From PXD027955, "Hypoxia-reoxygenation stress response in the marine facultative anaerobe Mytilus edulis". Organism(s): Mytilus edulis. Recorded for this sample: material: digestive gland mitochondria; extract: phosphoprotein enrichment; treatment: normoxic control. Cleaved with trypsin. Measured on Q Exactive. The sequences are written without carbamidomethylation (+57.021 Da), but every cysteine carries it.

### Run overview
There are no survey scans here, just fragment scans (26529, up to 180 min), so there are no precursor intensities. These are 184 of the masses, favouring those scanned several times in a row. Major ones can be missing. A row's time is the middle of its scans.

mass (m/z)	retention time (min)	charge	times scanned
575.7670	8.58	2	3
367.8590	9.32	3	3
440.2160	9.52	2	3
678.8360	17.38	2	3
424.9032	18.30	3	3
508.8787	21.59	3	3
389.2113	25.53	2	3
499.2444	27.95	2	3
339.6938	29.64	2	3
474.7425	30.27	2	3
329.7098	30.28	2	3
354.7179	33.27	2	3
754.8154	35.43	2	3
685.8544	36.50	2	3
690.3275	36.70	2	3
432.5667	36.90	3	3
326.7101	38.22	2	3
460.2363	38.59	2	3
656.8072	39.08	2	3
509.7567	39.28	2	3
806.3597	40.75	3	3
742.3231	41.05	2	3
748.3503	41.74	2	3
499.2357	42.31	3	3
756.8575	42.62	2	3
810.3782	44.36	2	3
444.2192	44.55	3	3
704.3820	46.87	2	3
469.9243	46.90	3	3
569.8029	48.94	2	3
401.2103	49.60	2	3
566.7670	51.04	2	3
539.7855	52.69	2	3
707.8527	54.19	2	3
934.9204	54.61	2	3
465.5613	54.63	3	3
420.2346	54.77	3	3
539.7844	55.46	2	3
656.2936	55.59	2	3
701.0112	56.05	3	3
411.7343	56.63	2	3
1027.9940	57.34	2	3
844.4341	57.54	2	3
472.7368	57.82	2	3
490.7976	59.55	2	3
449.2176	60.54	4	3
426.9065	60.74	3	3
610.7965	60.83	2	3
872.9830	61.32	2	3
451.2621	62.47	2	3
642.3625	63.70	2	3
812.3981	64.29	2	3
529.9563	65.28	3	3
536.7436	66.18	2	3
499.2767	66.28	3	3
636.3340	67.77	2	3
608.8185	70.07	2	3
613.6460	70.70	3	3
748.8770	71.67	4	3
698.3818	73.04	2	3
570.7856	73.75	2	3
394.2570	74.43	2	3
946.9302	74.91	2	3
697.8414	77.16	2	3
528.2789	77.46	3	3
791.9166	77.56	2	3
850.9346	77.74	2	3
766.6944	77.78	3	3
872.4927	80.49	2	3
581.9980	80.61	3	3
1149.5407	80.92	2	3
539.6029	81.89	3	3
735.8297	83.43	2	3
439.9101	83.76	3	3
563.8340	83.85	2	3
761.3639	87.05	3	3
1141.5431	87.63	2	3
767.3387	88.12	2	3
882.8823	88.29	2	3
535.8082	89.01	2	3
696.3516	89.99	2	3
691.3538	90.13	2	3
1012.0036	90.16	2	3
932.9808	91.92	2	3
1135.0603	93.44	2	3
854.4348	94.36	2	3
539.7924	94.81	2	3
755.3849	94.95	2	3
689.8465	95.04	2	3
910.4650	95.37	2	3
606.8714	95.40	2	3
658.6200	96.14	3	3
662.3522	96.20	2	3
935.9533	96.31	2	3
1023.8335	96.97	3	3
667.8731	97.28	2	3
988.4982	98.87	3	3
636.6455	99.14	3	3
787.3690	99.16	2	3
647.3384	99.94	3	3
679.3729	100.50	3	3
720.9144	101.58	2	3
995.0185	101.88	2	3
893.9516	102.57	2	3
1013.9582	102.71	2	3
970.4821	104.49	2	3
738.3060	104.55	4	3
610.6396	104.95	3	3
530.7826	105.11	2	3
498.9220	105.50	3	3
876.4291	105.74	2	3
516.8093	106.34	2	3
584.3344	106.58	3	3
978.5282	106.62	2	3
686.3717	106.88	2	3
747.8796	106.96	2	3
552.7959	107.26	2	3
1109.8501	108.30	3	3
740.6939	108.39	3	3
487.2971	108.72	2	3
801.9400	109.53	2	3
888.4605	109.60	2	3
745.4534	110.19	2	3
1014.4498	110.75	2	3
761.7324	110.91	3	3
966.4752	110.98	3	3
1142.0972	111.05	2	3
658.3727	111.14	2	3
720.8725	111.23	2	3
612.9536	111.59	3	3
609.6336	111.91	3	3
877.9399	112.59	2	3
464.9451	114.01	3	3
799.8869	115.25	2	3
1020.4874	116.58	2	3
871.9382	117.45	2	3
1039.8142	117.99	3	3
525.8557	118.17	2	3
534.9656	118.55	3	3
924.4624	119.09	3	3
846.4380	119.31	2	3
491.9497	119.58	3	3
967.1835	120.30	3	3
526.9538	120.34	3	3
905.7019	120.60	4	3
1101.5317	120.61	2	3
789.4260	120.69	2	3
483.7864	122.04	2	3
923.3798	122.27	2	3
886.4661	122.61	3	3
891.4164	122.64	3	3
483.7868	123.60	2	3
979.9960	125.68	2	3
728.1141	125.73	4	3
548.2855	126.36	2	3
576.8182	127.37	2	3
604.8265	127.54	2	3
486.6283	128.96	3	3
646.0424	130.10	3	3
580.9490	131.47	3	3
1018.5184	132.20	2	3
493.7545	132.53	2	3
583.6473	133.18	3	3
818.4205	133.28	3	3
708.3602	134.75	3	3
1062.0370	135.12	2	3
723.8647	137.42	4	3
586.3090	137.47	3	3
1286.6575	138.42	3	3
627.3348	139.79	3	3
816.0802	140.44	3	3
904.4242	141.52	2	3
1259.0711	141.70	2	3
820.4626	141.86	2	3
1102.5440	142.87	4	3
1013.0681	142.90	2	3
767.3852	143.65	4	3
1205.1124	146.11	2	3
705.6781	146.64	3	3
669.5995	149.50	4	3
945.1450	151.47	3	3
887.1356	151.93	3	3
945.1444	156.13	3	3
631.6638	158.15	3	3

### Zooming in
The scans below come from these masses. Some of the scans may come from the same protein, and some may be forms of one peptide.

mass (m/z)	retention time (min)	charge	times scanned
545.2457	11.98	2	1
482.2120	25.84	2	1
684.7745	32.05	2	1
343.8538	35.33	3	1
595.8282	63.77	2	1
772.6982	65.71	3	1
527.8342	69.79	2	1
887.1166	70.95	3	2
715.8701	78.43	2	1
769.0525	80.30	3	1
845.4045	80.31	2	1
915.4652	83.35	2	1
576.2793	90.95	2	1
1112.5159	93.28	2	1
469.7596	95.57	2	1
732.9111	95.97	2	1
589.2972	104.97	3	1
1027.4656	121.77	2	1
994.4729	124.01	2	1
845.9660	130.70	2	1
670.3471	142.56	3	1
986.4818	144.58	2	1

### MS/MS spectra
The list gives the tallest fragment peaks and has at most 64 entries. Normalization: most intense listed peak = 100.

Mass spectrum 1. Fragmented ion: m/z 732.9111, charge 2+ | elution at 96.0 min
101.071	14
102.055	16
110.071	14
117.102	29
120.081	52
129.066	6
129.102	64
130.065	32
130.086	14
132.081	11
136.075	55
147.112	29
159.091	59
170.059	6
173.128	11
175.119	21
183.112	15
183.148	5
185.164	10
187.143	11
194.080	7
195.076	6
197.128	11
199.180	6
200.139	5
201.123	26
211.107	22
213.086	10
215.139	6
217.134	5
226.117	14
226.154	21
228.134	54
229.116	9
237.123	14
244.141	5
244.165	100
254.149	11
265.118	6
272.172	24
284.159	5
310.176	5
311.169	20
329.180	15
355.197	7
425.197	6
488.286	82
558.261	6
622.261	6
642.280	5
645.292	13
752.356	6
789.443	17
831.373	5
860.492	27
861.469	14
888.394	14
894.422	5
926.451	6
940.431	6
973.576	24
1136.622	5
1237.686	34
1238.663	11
Labelled peaks: 147.11 y1; 244.17 y2; 488.29 y4; 789.44 y7; 860.49 y8; 973.58 y9; 1136.62 y10; 1237.69 y11; 228.13 b2; 329.18 b3; 129.10 y1-18; 130.09 y1-17; 226.15 y2-18; 211.11 b2-17; 311.17 b3-18; 200.14 a2; 187.14 int. TI-28; 197.13 int. TI-18; 215.14 int. TI; 237.12 int. TY-28; 265.12 int. TY; 101.07 immonium Q; 120.08 immonium F; 136.08 immonium Y
Best hit: VQTYLASTIPFPK
Conf.: very strong
Other possibilities: none
Source protein: 3-hydroxyacyl-CoA dehydrogenase type-2 (MEDL_30138, A0A8S3SHT2)

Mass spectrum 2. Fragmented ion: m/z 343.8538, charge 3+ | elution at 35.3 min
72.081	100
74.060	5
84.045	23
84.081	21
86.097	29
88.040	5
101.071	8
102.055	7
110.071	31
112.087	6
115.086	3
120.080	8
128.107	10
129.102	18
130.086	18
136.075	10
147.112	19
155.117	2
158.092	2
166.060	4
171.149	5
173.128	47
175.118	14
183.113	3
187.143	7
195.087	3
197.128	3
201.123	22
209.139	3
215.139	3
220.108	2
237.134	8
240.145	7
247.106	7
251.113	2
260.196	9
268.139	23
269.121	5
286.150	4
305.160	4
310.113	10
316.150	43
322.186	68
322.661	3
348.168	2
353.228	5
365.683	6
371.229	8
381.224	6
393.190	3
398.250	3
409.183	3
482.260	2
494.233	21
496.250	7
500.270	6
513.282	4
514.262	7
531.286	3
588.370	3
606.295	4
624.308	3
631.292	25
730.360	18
Labelled peaks: 175.12 y1; 322.19 y2; 494.23 y4; 631.29 y5; 316.15 y5^2; 730.36 y6; 365.68 y6^2; 201.12 b2; 158.09 y1-17; 305.16 y2-17; 183.11 b2-18; 173.13 a2; 195.09 int. HG; 209.14 int. VH-28; 237.13 int. VH; 310.11 int. HGD; 409.18 int. VHGD; 72.08 immonium V; 74.06 immonium T; 88.04 immonium D; 110.07 immonium H; 112.09 immonium R-17; 120.08 immonium F
Best hit: VTVVHGDFR
Conf.: very strong
Other possibilities: none
Source protein: ACAD10 (MEDL_20494, A0A8S3RDD0)

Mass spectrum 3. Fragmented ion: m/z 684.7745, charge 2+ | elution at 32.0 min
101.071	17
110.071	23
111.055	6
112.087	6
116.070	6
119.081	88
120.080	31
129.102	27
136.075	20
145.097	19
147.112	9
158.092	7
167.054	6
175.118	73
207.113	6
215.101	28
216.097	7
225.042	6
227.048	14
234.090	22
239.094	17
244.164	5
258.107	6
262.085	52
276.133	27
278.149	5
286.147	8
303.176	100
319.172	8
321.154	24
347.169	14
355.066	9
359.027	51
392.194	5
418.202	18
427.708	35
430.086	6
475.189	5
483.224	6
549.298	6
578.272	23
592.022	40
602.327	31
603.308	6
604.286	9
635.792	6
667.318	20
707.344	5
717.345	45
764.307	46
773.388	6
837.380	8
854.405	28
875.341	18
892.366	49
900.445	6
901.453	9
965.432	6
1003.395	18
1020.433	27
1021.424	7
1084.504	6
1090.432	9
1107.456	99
Labelled peaks: 175.12 y1; 303.18 y2; 418.20 y3; 604.29 y4; 764.31 y5; 892.37 y6; 1020.43 y7; 1107.46 y8; 262.09 b2; 158.09 y1-17; 286.15 y2-17; 875.34 y6-17; 1003.40 y7-17; 1090.43 y8-17; 234.09 a2; 216.10 int. SQ; 101.07 immonium Q; 112.09 immonium R-17
Best hit: TCSQQCWDQR
Conf.: very strong
Other possibilities: none
Source protein: protein kinase C (MEDL_14788, A0A8S3QU17)

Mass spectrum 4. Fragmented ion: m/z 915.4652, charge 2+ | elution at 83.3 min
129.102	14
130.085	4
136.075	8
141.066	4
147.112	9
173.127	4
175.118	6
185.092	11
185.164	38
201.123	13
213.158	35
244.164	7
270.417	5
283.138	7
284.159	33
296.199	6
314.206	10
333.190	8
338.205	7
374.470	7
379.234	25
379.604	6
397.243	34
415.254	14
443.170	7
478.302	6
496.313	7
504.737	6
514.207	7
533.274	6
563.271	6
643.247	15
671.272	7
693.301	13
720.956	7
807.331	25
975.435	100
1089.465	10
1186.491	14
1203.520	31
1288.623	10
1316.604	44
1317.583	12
Labelled peaks: 147.11 y1; 333.19 y2; 533.27 y4; 693.30 y5; 975.44 y8; 1089.47 y9; 1203.52 y10; 1316.60 y11; 213.16 b2; 314.21 b3; 415.25 b4; 129.10 y1-18; 130.09 y1-17; 1186.49 y10-17; 296.20 b3-18; 397.24 b4-18; 496.31 b5-18; 185.16 a2; 173.13 int. VT-28; 201.12 int. VT; 283.14 int. NPA; 443.17 int. PANC; 514.21 int. PANCA; 643.25 int. PANCAE
Best hit: IVTTVLNNPANCAEWK
Conf.: very strong
Other possibilities: none
Source protein: aspartate transaminase (MEDL_51189, A0A8S3U0D9)

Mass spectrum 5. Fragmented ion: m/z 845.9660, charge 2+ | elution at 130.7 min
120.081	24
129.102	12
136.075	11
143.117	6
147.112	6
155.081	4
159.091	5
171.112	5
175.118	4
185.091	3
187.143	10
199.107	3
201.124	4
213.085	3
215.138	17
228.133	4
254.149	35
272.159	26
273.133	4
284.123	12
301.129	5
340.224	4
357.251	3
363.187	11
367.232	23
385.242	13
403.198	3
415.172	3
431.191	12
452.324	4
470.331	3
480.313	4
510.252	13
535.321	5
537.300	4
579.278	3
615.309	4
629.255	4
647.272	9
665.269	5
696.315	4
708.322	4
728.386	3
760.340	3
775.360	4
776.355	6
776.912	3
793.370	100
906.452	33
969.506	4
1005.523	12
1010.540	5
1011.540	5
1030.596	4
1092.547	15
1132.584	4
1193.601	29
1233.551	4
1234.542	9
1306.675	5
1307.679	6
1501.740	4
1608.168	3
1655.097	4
Labelled peaks: 147.11 y1; 363.19 y3; 510.25 y4; 696.32 y6; 793.37 y7; 906.45 y8; 1005.52 y9; 1092.55 y10; 1193.60 y11; 1306.68 y12; 171.11 b2; 272.16 b3; 385.24 b4; 129.10 y1-18; 775.36 y7-18; 254.15 b3-18; 367.23 b4-18; 480.31 b5-18; 143.12 a2; 357.25 a4; 155.08 int. PG; 187.14 int. LT-28; 215.14 int. LT; 284.12 int. PGE; 431.19 int. PGEF; 120.08 immonium F; 1307.68 y12 isotope
Best hit: GLTLLTSVLPGEFSEK
Conf.: very strong
Other possibilities: none
Source protein: SLC12A4_6 (MEDL_64406, A0A8S3VH39)

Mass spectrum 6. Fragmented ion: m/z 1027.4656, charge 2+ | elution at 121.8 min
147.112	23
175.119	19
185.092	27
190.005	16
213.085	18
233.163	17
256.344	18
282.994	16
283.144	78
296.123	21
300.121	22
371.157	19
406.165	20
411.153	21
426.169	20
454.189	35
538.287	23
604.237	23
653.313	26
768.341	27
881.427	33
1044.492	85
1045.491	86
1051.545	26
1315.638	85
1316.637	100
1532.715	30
Labelled peaks: 147.11 y1; 538.29 y4; 653.31 y5; 768.34 y6; 881.43 y7; 1044.49 y8; 1315.64 y11; 426.17 b3; 283.14 a2; 185.09 int. PS; 213.09 int. DP; 300.12 int. DPS; 371.16 int. PSEG; 1045.49 y8 isotope; 1316.64 y11 isotope
Best hit: FYDPSEGTIYLDDYDLK
Conf.: very strong
Other possibilities: none
Source protein: Uncharacterized protein (MEDL_20529, A0A8S3RGM5)

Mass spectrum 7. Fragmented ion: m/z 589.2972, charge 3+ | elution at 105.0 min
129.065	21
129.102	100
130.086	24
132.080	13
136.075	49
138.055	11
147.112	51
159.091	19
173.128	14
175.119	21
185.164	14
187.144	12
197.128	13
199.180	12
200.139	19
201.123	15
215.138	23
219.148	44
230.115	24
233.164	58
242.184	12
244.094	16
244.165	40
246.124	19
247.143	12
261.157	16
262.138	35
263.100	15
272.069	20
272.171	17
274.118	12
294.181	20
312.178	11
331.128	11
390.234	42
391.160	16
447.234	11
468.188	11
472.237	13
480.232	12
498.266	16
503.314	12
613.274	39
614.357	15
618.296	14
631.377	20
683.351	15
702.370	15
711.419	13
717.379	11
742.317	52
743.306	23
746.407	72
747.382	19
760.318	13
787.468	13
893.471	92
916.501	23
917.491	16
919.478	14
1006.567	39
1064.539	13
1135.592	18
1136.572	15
Labelled peaks: 147.11 y1; 262.14 y2; 390.23 y3; 503.31 y4; 631.38 y5; 746.41 y6; 893.47 y7; 447.23 y7^2; 1006.57 y8; 1135.59 y9; 760.32 b6; 129.10 y1-18; 130.09 y1-17; 614.36 y5-17; 272.07 b2-17; 613.27 b5-18; 742.32 b6-18; 743.31 b6-17; 391.16 int. FDQ; 472.24 int. LTQE
Best hit: QCLTQELFDQLKDK
Conf.: very strong
Other possibilities: none
Source protein: E2.7.3.3 (MEDL_17600, A0A8S3R8F7)

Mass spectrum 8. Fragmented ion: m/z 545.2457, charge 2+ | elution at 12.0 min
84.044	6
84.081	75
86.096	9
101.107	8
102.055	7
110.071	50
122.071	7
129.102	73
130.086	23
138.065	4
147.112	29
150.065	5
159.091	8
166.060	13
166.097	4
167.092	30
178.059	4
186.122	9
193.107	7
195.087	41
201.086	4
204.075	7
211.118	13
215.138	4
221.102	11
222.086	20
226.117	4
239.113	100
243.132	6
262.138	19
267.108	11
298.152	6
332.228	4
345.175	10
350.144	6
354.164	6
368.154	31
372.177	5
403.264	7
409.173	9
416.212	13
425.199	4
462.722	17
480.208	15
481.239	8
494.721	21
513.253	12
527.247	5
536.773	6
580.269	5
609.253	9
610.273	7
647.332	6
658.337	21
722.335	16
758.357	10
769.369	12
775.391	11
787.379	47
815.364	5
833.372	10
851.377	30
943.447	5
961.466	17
Labelled peaks: 147.11 y1; 262.14 y2; 409.17 y3; 480.21 y4; 609.25 y5; 722.34 y6; 851.38 y7; 494.72 y8^2; 239.11 b2; 368.15 b3; 481.24 b4; 610.27 b5; 129.10 y1-18; 130.09 y1-17; 345.18 y3-64; 416.21 y4-64; 658.34 y6-64; 787.38 y7-64; 833.37 y7-18; 462.72 y8-64^2; 221.10 b2-18; 350.14 b3-18; 211.12 a2; 201.09 int. EA; 215.14 int. EI-28; 243.13 int. EI; 267.11 int. HE; 354.16 int. EIE-18; 372.18 int. EIE; 84.04 immonium E-18; 84.08 immonium K-17; 86.10 immonium L/I; 101.11 immonium K; 102.06 immonium E; 110.07 immonium H
Best hit: THEIEAM[Oxidation]DK
Conf.: very strong
Other possibilities: none
Source protein: ACAD10 (MEDL_20494, A0A8S3RDD0)

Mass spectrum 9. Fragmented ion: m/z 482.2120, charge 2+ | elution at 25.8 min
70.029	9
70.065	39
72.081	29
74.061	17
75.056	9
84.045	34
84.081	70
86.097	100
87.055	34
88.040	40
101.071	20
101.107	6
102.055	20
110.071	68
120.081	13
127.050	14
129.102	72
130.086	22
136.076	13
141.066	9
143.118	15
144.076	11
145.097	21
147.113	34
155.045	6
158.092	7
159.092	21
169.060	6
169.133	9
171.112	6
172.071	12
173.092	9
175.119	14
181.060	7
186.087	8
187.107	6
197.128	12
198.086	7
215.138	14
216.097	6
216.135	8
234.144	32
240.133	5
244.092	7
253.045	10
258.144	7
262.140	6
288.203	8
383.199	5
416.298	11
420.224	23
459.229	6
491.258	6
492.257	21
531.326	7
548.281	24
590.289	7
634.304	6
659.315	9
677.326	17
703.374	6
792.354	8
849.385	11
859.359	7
Labelled peaks: 147.11 y1; 234.14 y2; 420.22 y3; 491.26 y4; 548.28 y5; 677.33 y6; 792.35 y7; 172.07 b2; 129.10 y1-18; 130.09 y1-17; 216.14 y2-18; 659.32 y6-18; 155.05 b2-17; 87.06 a1; 144.08 a2; 84.05 immonium E-18; 84.08 immonium K-17; 88.04 immonium D; 101.11 immonium K; 102.06 immonium E; 159.09 immonium W
Best hit: NGDEGAWSK
Conf.: very strong
Other possibilities: none
Source protein: ACAD10 (MEDL_20494, A0A8S3RDD0)

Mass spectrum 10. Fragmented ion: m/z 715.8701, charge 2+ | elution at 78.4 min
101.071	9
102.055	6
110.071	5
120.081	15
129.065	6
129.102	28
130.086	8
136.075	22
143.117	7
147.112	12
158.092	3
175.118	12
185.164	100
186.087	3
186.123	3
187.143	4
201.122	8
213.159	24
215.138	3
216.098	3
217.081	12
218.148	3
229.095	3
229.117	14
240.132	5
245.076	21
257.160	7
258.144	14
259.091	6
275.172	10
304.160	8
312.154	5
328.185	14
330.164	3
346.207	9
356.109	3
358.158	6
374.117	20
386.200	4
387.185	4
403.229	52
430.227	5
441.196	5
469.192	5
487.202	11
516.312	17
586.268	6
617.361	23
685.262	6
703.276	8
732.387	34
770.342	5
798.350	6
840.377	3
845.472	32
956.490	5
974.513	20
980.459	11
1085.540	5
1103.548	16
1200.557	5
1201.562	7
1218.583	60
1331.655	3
Labelled peaks: 147.11 y1; 275.17 y2; 346.21 y3; 403.23 y4; 516.31 y5; 617.36 y6; 732.39 y7; 845.47 y8; 974.51 y9; 1103.55 y10; 1218.58 y11; 1331.66 y12; 213.16 b2; 328.19 b3; 586.27 b5; 1085.54 b10; 129.10 y1-18; 130.09 y1-17; 257.16 y2-18; 258.14 y2-17; 386.20 y4-17; 956.49 y9-18; 1200.56 y11-18; 1201.56 y11-17; 185.16 a2; 129.07 int. GA; 187.14 int. TI-28; 201.12 int. ID-28; 215.14 int. TI; 217.08 int. DT; 229.12 int. ID; 245.08 int. DE; 259.09 int. EE; 312.15 int. LDT-18; 330.16 int. LDT; 356.11 int. DEE-18; 358.16 int. IDE; 374.12 int. DEE; 387.19 int. DTIG; 487.20 int. IDEE; 101.07 immonium Q; 102.06 immonium E
Best hit: VIDEELDTIGAQK
Conf.: very strong
Other possibilities: none
Source protein: PARS (MEDL_39999, A0A8S3TCW0)

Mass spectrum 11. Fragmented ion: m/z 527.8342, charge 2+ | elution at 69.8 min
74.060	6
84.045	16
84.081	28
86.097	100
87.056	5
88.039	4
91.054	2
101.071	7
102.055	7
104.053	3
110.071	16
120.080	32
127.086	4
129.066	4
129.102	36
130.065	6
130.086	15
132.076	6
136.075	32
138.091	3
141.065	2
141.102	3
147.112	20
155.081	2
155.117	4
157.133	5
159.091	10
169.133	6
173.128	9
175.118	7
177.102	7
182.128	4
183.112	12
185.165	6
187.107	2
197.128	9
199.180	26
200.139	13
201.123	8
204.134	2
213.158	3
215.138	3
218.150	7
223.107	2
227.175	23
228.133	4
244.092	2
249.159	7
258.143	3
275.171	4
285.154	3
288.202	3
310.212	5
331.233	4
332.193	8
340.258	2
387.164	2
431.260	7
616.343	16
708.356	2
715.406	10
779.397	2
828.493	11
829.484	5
Labelled peaks: 147.11 y1; 204.13 y2; 275.17 y3; 332.19 y4; 431.26 y5; 616.34 y7; 715.41 y8; 828.49 y9; 227.18 b2; 340.26 b3; 129.10 y1-18; 130.09 y1-17; 187.11 y2-17; 258.14 y3-17; 199.18 a2; 228.13 int. VGA; 285.15 int. VGQ; 84.05 immonium Q-17; 84.08 immonium K-17; 86.10 immonium L/I; 101.07 immonium Q
Best hit: ILLVGQVGAGK
Conf.: weak
Other possibilities: LLLVGQVGAGK (weak)
The sequence fits with Ile and with Leu.
Source protein: TLDc domain-containing protein (MEDL_5229, A0A8S3Q6T9)

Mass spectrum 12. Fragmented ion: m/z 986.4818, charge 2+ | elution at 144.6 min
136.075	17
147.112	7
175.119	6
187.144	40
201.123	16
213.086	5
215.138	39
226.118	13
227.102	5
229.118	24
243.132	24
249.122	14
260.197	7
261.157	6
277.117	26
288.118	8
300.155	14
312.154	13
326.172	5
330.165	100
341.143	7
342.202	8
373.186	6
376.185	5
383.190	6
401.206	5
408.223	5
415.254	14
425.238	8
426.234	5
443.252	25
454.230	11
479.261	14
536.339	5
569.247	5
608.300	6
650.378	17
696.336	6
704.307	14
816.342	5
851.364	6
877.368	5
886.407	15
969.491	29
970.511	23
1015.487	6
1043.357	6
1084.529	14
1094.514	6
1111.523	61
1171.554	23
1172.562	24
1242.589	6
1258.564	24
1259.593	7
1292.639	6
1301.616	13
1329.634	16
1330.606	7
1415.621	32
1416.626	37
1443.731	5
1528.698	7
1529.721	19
Labelled peaks: 147.11 y1; 261.16 y2; 408.22 y3; 479.26 y4; 608.30 y5; 886.41 y7; 1111.52 y9; 1329.63 y11; 243.13 b2; 401.21 b4; 1094.51 y9-17; 326.17 b3-18; 383.19 b4-18; 215.14 a2; 288.12 int. ETG; 300.16 int. GEL; 373.19 int. FPQ; 704.31 int. PQFMEA
Best hit: LETGELAFPQFMEAFNK
Conf.: very strong
Other possibilities: none
Source protein: ACAD10 (MEDL_20494, A0A8S3RDD0)

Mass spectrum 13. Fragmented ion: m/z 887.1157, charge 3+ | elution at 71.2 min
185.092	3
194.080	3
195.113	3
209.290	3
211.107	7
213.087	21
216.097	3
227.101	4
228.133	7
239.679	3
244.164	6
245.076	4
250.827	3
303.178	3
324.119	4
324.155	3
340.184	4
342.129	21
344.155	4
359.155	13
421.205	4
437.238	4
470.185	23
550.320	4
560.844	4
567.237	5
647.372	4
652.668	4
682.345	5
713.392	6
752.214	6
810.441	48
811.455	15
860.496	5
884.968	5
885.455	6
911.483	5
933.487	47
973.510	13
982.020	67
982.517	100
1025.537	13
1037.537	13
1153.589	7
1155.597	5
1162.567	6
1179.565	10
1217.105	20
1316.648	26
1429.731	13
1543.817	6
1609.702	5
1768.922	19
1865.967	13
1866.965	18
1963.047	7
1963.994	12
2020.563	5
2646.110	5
Labelled peaks: 244.16 y2; 713.39 y6; 810.44 y7; 911.48 y8; 1025.54 y9; 1153.59 y10; 1316.65 y11; 1429.73 y12; 1768.92 y15; 884.97 y15^2; 1865.97 y16; 933.49 y16^2; 1963.05 y17; 982.02 y17^2; 228.13 b2; 973.51 y17-17^2; 1037.54 y18-17^2; 211.11 b2-17; 185.09 int. PS; 195.11 int. PP; 213.09 int. PD; 216.10 int. NT; 227.10 int. PE; 245.08 int. DE; 324.12 int. PDE-18; 324.16 int. PPE; 340.18 int. PEI; 342.13 int. PDE; 344.16 int. QNT; 421.21 int. PPPE; 437.24 int. PPEI; 470.19 int. QPDE; 550.32 int. PPEII; 567.24 int. PDEQP; 647.37 int. PPPEII; 982.52 y17^2 isotope; 1866.97 y16 isotope
Best hit: VQPDEQPPPEIIYQNTPPSREPK
Conf.: very strong
Other possibilities: none
Source protein: CAV3 (MEDL_66556, A0A8S3VEB4)

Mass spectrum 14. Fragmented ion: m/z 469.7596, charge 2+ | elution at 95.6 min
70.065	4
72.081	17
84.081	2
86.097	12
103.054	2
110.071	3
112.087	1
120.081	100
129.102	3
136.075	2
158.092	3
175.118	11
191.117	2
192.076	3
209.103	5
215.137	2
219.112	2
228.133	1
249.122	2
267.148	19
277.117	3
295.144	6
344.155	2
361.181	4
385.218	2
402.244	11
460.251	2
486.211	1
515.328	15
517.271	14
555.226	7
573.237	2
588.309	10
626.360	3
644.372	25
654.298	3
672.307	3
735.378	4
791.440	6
Labelled peaks: 175.12 y1; 402.24 y4; 515.33 y5; 644.37 y6; 791.44 y7; 295.14 b2; 158.09 y1-17; 385.22 y4-17; 626.36 y6-18; 267.15 a2; 228.13 int. LGG; 249.12 int. FE-28; 277.12 int. FE; 86.10 immonium L/I; 112.09 immonium R-17; 120.08 immonium F
Best hit: FFELGGLR
Conf.: very strong
Other possibilities: none
Source protein: Nucleotide exchange factor SIL1 (MEDL_2372, A0A8S3PYT8)

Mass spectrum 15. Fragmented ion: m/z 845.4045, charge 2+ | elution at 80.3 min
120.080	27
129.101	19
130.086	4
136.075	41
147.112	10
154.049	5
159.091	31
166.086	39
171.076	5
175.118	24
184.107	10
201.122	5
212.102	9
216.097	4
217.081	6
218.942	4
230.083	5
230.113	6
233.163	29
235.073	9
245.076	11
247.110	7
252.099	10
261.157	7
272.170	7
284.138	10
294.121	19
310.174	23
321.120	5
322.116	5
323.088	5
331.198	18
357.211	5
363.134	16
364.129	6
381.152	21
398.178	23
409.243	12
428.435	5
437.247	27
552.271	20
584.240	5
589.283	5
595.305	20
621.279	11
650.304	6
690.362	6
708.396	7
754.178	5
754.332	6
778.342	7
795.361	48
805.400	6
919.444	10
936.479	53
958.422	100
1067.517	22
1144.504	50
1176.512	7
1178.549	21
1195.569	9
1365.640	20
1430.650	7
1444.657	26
Labelled peaks: 147.11 y1; 310.17 y2; 409.24 y3; 595.31 y5; 708.40 y6; 936.48 y9; 1067.52 y10; 1195.57 y11; 261.16 b2; 754.33 b6; 129.10 y1-18; 130.09 y1-17; 805.40 y7-17; 919.44 y9-17; 1178.55 y11-17; 589.28 y11-18^2; 1365.64 y13-64; 233.16 a2; 363.13 int. SM[Oxidation]Q; 120.08 immonium F; 136.08 immonium Y
Best hit: FISM[Oxidation]QMGGNLGEVYK
Conf.: very strong
Other possibilities: none
Source protein: E2.7.3.3 (MEDL_17600, A0A8S3R8F7)

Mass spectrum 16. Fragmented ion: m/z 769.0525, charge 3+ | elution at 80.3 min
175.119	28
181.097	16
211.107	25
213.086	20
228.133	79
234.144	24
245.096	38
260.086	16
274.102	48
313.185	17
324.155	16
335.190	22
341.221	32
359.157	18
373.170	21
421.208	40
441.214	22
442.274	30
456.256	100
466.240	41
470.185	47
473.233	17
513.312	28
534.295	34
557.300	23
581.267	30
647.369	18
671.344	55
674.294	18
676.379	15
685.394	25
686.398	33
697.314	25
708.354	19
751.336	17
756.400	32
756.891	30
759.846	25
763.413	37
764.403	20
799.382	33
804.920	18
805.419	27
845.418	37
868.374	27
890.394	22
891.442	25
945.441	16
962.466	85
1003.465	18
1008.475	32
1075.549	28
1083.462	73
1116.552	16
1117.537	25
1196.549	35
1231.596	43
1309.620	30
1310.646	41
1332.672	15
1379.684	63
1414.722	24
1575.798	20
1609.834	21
Against scan 13, this peptide measures about 354.19 Da lighter. Recurring here: scan 13's b2. Shifted by that mass: scan 13's y7 to 456.26 (y4 here), y8 to 557.30 (y5 here), y9 to 671.34 (y6 here), y11 to 962.47 (y8 here), y12 to 1075.55 (y9 here).
Labelled peaks: 175.12 y1; 456.26 y4; 557.30 y5; 671.34 y6; 962.47 y8; 1075.55 y9; 1414.72 y12; 756.40 y13^2; 804.92 y14^2; 228.13 b2; 697.31 b6; 945.44 y8-17; 211.11 b2-17; 324.16 int. PPE; 421.21 int. PPPE; 470.19 int. QPDE; 534.30 int. PPPEI; 805.42 y14^2 isotope
Best hit: VQPDEQPPPEIIYQNTPPSR
Conf.: very strong
Other possibilities: none
Source protein: CAV3 (MEDL_66556, A0A8S3VEB4)

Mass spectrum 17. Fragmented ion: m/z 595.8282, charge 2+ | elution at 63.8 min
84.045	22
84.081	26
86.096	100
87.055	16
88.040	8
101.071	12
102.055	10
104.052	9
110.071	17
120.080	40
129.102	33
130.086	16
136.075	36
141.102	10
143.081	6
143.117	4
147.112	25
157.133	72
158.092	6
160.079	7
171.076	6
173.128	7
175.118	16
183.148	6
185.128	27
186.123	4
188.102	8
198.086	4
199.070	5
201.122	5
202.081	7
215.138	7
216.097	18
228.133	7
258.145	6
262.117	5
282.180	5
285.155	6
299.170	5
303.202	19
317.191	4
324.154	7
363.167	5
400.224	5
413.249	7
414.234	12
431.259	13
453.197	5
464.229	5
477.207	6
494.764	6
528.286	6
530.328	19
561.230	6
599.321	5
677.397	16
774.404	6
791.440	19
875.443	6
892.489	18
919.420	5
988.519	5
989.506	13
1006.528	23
Labelled peaks: 147.11 y1; 303.20 y3; 431.26 y4; 530.33 y5; 677.40 y6; 791.44 y7; 892.49 y8; 1006.53 y9; 185.13 b2; 299.17 b3; 129.10 y1-18; 130.09 y1-17; 413.25 y4-18; 414.23 y4-17; 988.52 y9-18; 989.51 y9-17; 494.76 y9-18^2; 157.13 a2; 188.10 int. NT-28; 198.09 int. NT-18; 216.10 int. NT; 228.13 int. LN; 262.12 int. NF; 285.16 int. VQG; 363.17 int. TNF; 477.21 int. NTNF; 84.05 immonium Q-17; 84.08 immonium K-17; 86.10 immonium L/I; 87.06 immonium N; 101.07 immonium Q; 120.08 immonium F
Best hit: ALNTNFVQGVK
Conf.: very strong
Other possibilities: none
Source protein: Thiaminase-2/PQQC domain-containing protein (MEDL_62801, A0A8S3VBT5)

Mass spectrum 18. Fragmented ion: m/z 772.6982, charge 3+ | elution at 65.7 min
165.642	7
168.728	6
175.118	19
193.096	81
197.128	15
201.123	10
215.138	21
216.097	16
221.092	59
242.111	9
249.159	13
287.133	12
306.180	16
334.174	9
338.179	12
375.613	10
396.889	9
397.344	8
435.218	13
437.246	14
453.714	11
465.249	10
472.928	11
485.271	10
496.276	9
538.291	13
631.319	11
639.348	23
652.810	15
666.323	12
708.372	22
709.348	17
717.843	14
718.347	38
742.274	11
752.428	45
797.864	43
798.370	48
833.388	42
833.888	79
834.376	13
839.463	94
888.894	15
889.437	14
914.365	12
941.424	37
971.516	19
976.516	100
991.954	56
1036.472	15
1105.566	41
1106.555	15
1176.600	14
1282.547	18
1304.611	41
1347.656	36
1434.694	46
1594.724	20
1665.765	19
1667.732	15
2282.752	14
Labelled peaks: 175.12 y1; 338.18 y2; 437.25 y3; 538.29 y4; 639.35 y5; 752.43 y6; 839.46 y7; 976.52 y8; 1105.57 y9; 1176.60 y10; 1347.66 y12; 1434.69 y13; 717.84 y13^2; 1594.72 y14; 797.86 y14^2; 1665.77 y15; 833.39 y15^2; 221.09 b2; 334.17 b3; 435.22 b4; 709.35 y13-17^2; 888.89 y16-17^2; 193.10 a2; 306.18 a3; 197.13 int. IT-18; 201.12 int. SL; 215.14 int. IT; 216.10 int. SQ; 287.13 int. SQA; 718.35 y13^2 isotope; 798.37 y14^2 isotope; 833.89 y15^2 isotope
Best hit: GYITSQACSGNAEHSLTTVYR as its M+1 isotope
Conf.: weak
Other possibilities: GYITSQ[Deamidated]ACSGNAEHSLTTVYR (weak)
Deamidation and a 13C precursor both add about 1 Da.
Source protein: TLDc domain-containing protein (MEDL_5229, A0A8S3Q6T9)

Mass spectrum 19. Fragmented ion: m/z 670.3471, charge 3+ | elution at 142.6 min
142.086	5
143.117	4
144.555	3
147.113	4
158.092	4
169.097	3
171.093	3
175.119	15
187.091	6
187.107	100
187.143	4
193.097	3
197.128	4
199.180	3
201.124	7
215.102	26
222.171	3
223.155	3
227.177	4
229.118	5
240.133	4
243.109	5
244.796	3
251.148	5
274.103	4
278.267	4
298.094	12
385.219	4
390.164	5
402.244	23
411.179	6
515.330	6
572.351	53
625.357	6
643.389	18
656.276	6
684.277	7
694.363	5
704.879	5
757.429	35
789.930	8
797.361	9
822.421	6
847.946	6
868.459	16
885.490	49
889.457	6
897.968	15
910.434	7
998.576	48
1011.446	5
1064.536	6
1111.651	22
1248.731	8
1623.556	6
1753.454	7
Labelled peaks: 175.12 y1; 402.24 y4; 515.33 y5; 572.35 y6; 643.39 y7; 757.43 y8; 885.49 y9; 998.58 y10; 1111.65 y11; 704.88 y13^2; 789.93 y15^2; 897.97 y17^2; 215.10 b2; 1011.45 b9; 158.09 y1-17; 385.22 y4-17; 868.46 y9-17; 889.46 y17-17^2; 187.11 a2; 199.18 int. LI-28; 201.12 int. VT; 223.16 int. HL-28; 227.18 int. LI; 243.11 int. QN; 251.15 int. HL; 274.10 int. TDG; 298.09 int. CH; 411.18 int. LCH
Best hit: DVTDGLCHLIQNAGLGGLR
Conf.: very strong
Other possibilities: none
Source protein: SLC12A4_6 (MEDL_64406, A0A8S3VH39)

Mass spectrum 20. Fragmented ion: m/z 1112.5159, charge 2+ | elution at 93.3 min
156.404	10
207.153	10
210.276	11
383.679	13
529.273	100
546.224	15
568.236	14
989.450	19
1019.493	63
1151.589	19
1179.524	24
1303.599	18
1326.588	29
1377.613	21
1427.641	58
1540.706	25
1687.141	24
Labelled peaks: 1019.49 y9; 1179.52 y10; 1326.59 y11; 1427.64 y12
Best hit: KDGYGYLTFCPTNLGTTCR
Conf.: strong
Other possibilities: none
Source protein: E2.7.3.3 (MEDL_17600, A0A8S3R8F7)

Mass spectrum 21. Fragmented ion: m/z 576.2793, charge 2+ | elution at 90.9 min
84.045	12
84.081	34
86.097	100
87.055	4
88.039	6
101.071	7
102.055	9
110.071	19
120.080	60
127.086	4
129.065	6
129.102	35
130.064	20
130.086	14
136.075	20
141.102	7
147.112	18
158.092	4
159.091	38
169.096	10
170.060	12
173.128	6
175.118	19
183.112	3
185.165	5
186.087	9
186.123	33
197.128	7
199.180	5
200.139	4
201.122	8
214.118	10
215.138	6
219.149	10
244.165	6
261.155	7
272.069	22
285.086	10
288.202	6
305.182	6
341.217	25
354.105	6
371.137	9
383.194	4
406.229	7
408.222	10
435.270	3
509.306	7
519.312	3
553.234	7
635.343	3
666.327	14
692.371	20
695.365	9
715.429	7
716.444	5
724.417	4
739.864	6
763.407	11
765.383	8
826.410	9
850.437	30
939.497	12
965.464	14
Labelled peaks: 175.12 y1; 435.27 y3; 635.34 y5; 692.37 y6; 763.41 y7; 850.44 y8; 965.46 y9; 158.09 y1-17; 371.14 b3-18; 84.05 immonium E-18; 86.10 immonium L/I; 88.04 immonium D; 102.06 immonium E; 120.08 immonium F; 159.09 immonium W
Best hit: WDSAGAELFR
Conf.: very strong
Other possibilities: none
Source protein: PARS (MEDL_39999, A0A8S3TCW0)

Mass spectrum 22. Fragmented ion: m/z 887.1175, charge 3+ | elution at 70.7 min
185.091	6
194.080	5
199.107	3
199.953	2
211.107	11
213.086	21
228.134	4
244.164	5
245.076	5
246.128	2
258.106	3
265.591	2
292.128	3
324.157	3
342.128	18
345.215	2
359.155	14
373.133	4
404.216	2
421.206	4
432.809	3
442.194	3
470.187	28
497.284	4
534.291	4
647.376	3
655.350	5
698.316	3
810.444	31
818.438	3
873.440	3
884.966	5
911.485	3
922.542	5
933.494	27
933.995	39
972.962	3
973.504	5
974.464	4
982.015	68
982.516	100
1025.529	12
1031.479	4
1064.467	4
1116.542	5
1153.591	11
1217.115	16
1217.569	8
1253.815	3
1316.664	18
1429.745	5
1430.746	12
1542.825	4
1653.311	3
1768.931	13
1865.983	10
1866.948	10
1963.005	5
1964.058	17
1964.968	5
The same precursor as scan 13. Recurring here: that scan's y11, y12, y15, y15^2, y16, y16^2, y17 and y17^2.
Labelled peaks: 244.16 y2; 810.44 y7; 911.49 y8; 1025.53 y9; 1153.59 y10; 1316.66 y11; 1429.75 y12; 1542.83 y13; 1768.93 y15; 884.97 y15^2; 1865.98 y16; 933.49 y16^2; 1963.01 y17; 982.02 y17^2; 228.13 b2; 973.50 y17-17^2; 211.11 b2-17; 324.16 int. PPE; 342.13 int. PDE; 373.13 int. DEQ; 421.21 int. PPPE; 470.19 int. QPDE; 534.29 int. PPPEI; 647.38 int. PPPEII; 934.00 y16^2 isotope; 982.52 y17^2 isotope
Best hit: VQPDEQPPPEIIYQNTPPSREPK
Conf.: very strong
Other possibilities: none
Source protein: CAV3 (MEDL_66556, A0A8S3VEB4)

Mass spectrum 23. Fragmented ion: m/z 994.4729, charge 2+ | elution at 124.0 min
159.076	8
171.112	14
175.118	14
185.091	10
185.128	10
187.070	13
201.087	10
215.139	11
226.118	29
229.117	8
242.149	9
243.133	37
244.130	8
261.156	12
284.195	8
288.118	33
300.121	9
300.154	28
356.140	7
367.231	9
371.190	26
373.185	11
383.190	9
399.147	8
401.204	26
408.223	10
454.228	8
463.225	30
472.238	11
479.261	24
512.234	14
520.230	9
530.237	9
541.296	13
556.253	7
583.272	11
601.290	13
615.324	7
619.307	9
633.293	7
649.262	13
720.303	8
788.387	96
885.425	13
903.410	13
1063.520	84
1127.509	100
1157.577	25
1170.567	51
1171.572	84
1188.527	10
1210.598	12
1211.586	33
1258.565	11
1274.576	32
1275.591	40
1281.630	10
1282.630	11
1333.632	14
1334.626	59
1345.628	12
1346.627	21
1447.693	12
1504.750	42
Relative to scan 12, the neutral mass is about 15.98 Da heavier. Shared peaks include scan 12's b2, b4, y2, y3 and y4. Shifted by that mass: scan 12's y9 to 1127.51, y11 to 1345.63.
Labelled peaks: 261.16 y2; 408.22 y3; 479.26 y4; 1127.51 y9; 1274.58 y10; 1345.63 y11; 243.13 b2; 401.20 b4; 530.24 b5; 244.13 y2-17; 1063.52 y9-64; 1281.63 y11-64; 383.19 b4-18; 512.23 b5-18; 215.14 a2; 288.12 int. ETG; 300.15 int. GEL; 373.19 int. FPQ; 649.26 int. PQFM[Oxidation]E; 720.30 int. PQFM[Oxidation]EA; 1282.63 y11-64 isotope
Best hit: LETGELAFPQFM[Oxidation]EAFNK
Conf.: strong
Other possibilities: none
Source protein: ACAD10 (MEDL_20494, A0A8S3RDD0)
Further peaks fit a co-eluting peptide: GIAELGIYPAVDPLDSNSR, 2+, precursor 994.01. Ions: 171.11 b2; 175.12 y1; 242.15 b3; 371.19 b4; 463.23 y4; 541.30 b6; 788.39 y7; 903.41 y8; 1170.57 y11; 1333.63 y12

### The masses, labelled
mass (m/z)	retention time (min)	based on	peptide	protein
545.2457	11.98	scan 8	THEIEAM[Oxidation]DK	ACAD10 (A0A8S3RDD0)
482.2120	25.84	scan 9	NGDEGAWSK	ACAD10 (A0A8S3RDD0)
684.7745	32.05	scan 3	TCSQQCWDQR	protein kinase C (A0A8S3QU17)
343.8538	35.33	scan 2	VTVVHGDFR	ACAD10 (A0A8S3RDD0)
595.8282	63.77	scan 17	ALNTNFVQGVK	Thiaminase-2/PQQC domain-containing protein (A0A8S3VBT5)
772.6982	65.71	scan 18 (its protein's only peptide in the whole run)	GYITSQACSGNAEHSLTTVYR as its M+1 isotope (uncertain)	TLDc domain-containing protein (A0A8S3Q6T9) (rests on one peptide)
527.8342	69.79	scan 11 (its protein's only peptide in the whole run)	ILLVGQVGAGK (I or L uncertain)	TLDc domain-containing protein (A0A8S3Q6T9) (rests on one peptide)
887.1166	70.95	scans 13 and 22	VQPDEQPPPEIIYQNTPPSREPK	CAV3 (A0A8S3VEB4)
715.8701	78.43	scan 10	VIDEELDTIGAQK	PARS (A0A8S3TCW0)
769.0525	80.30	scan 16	VQPDEQPPPEIIYQNTPPSR	CAV3 (A0A8S3VEB4)
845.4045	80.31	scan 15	FISM[Oxidation]QMGGNLGEVYK	E2.7.3.3 (A0A8S3R8F7)
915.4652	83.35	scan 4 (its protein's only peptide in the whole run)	IVTTVLNNPANCAEWK	aspartate transaminase (A0A8S3U0D9) (rests on one peptide)
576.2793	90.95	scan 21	WDSAGAELFR	PARS (A0A8S3TCW0)
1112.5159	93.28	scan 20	KDGYGYLTFCPTNLGTTCR	E2.7.3.3 (A0A8S3R8F7)
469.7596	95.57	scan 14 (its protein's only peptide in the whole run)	FFELGGLR	Nucleotide exchange factor SIL1 (A0A8S3PYT8) (rests on one peptide)
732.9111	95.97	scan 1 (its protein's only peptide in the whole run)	VQTYLASTIPFPK	3-hydroxyacyl-CoA dehydrogenase type-2 (A0A8S3SHT2) (rests on one peptide)
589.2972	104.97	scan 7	QCLTQELFDQLKDK	E2.7.3.3 (A0A8S3R8F7)
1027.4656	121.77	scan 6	FYDPSEGTIYLDDYDLK	Uncharacterized protein (A0A8S3RGM5)
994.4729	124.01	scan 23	LETGELAFPQFM[Oxidation]EAFNK	ACAD10 (A0A8S3RDD0)
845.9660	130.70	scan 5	GLTLLTSVLPGEFSEK	SLC12A4_6 (A0A8S3VH39)
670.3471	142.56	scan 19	DVTDGLCHLIQNAGLGGLR	SLC12A4_6 (A0A8S3VH39)
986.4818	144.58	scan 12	LETGELAFPQFMEAFNK	ACAD10 (A0A8S3RDD0)

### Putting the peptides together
- Scans 2, 8, 9, 12 and 23: 4 peptides of ACAD10 (MEDL_20494, A0A8S3RDD0). These scans cover residues 78-103, 366-374 and 389-397 of its 555 residues.
- Scans 5 and 19: 2 peptides of SLC12A4_6 (MEDL_64406, A0A8S3VH39). These scans cover residues 733-748 and 779-797 of its 1112 residues.
- Scans 7, 15 and 20: 3 peptides of E2.7.3.3 (MEDL_17600, A0A8S3R8F7). These scans cover residues 26-39, 227-241 and 259-277 of its 352 residues.
- Scans 10 and 21: 2 peptides of PARS (MEDL_39999, A0A8S3TCW0). These scans cover residues 84-96 and 100-109 of its 178 residues.
- Scans 11 and 18: 2 peptides of TLDc domain-containing protein (MEDL_5229, A0A8S3Q6T9). These scans cover residues 203-213 and 226-246 of its 451 residues.
- Scans 13, 16 and 22: 2 peptides of CAV3 (MEDL_66556, A0A8S3VEB4). These scans cover residues 33-55 of its 279 residues.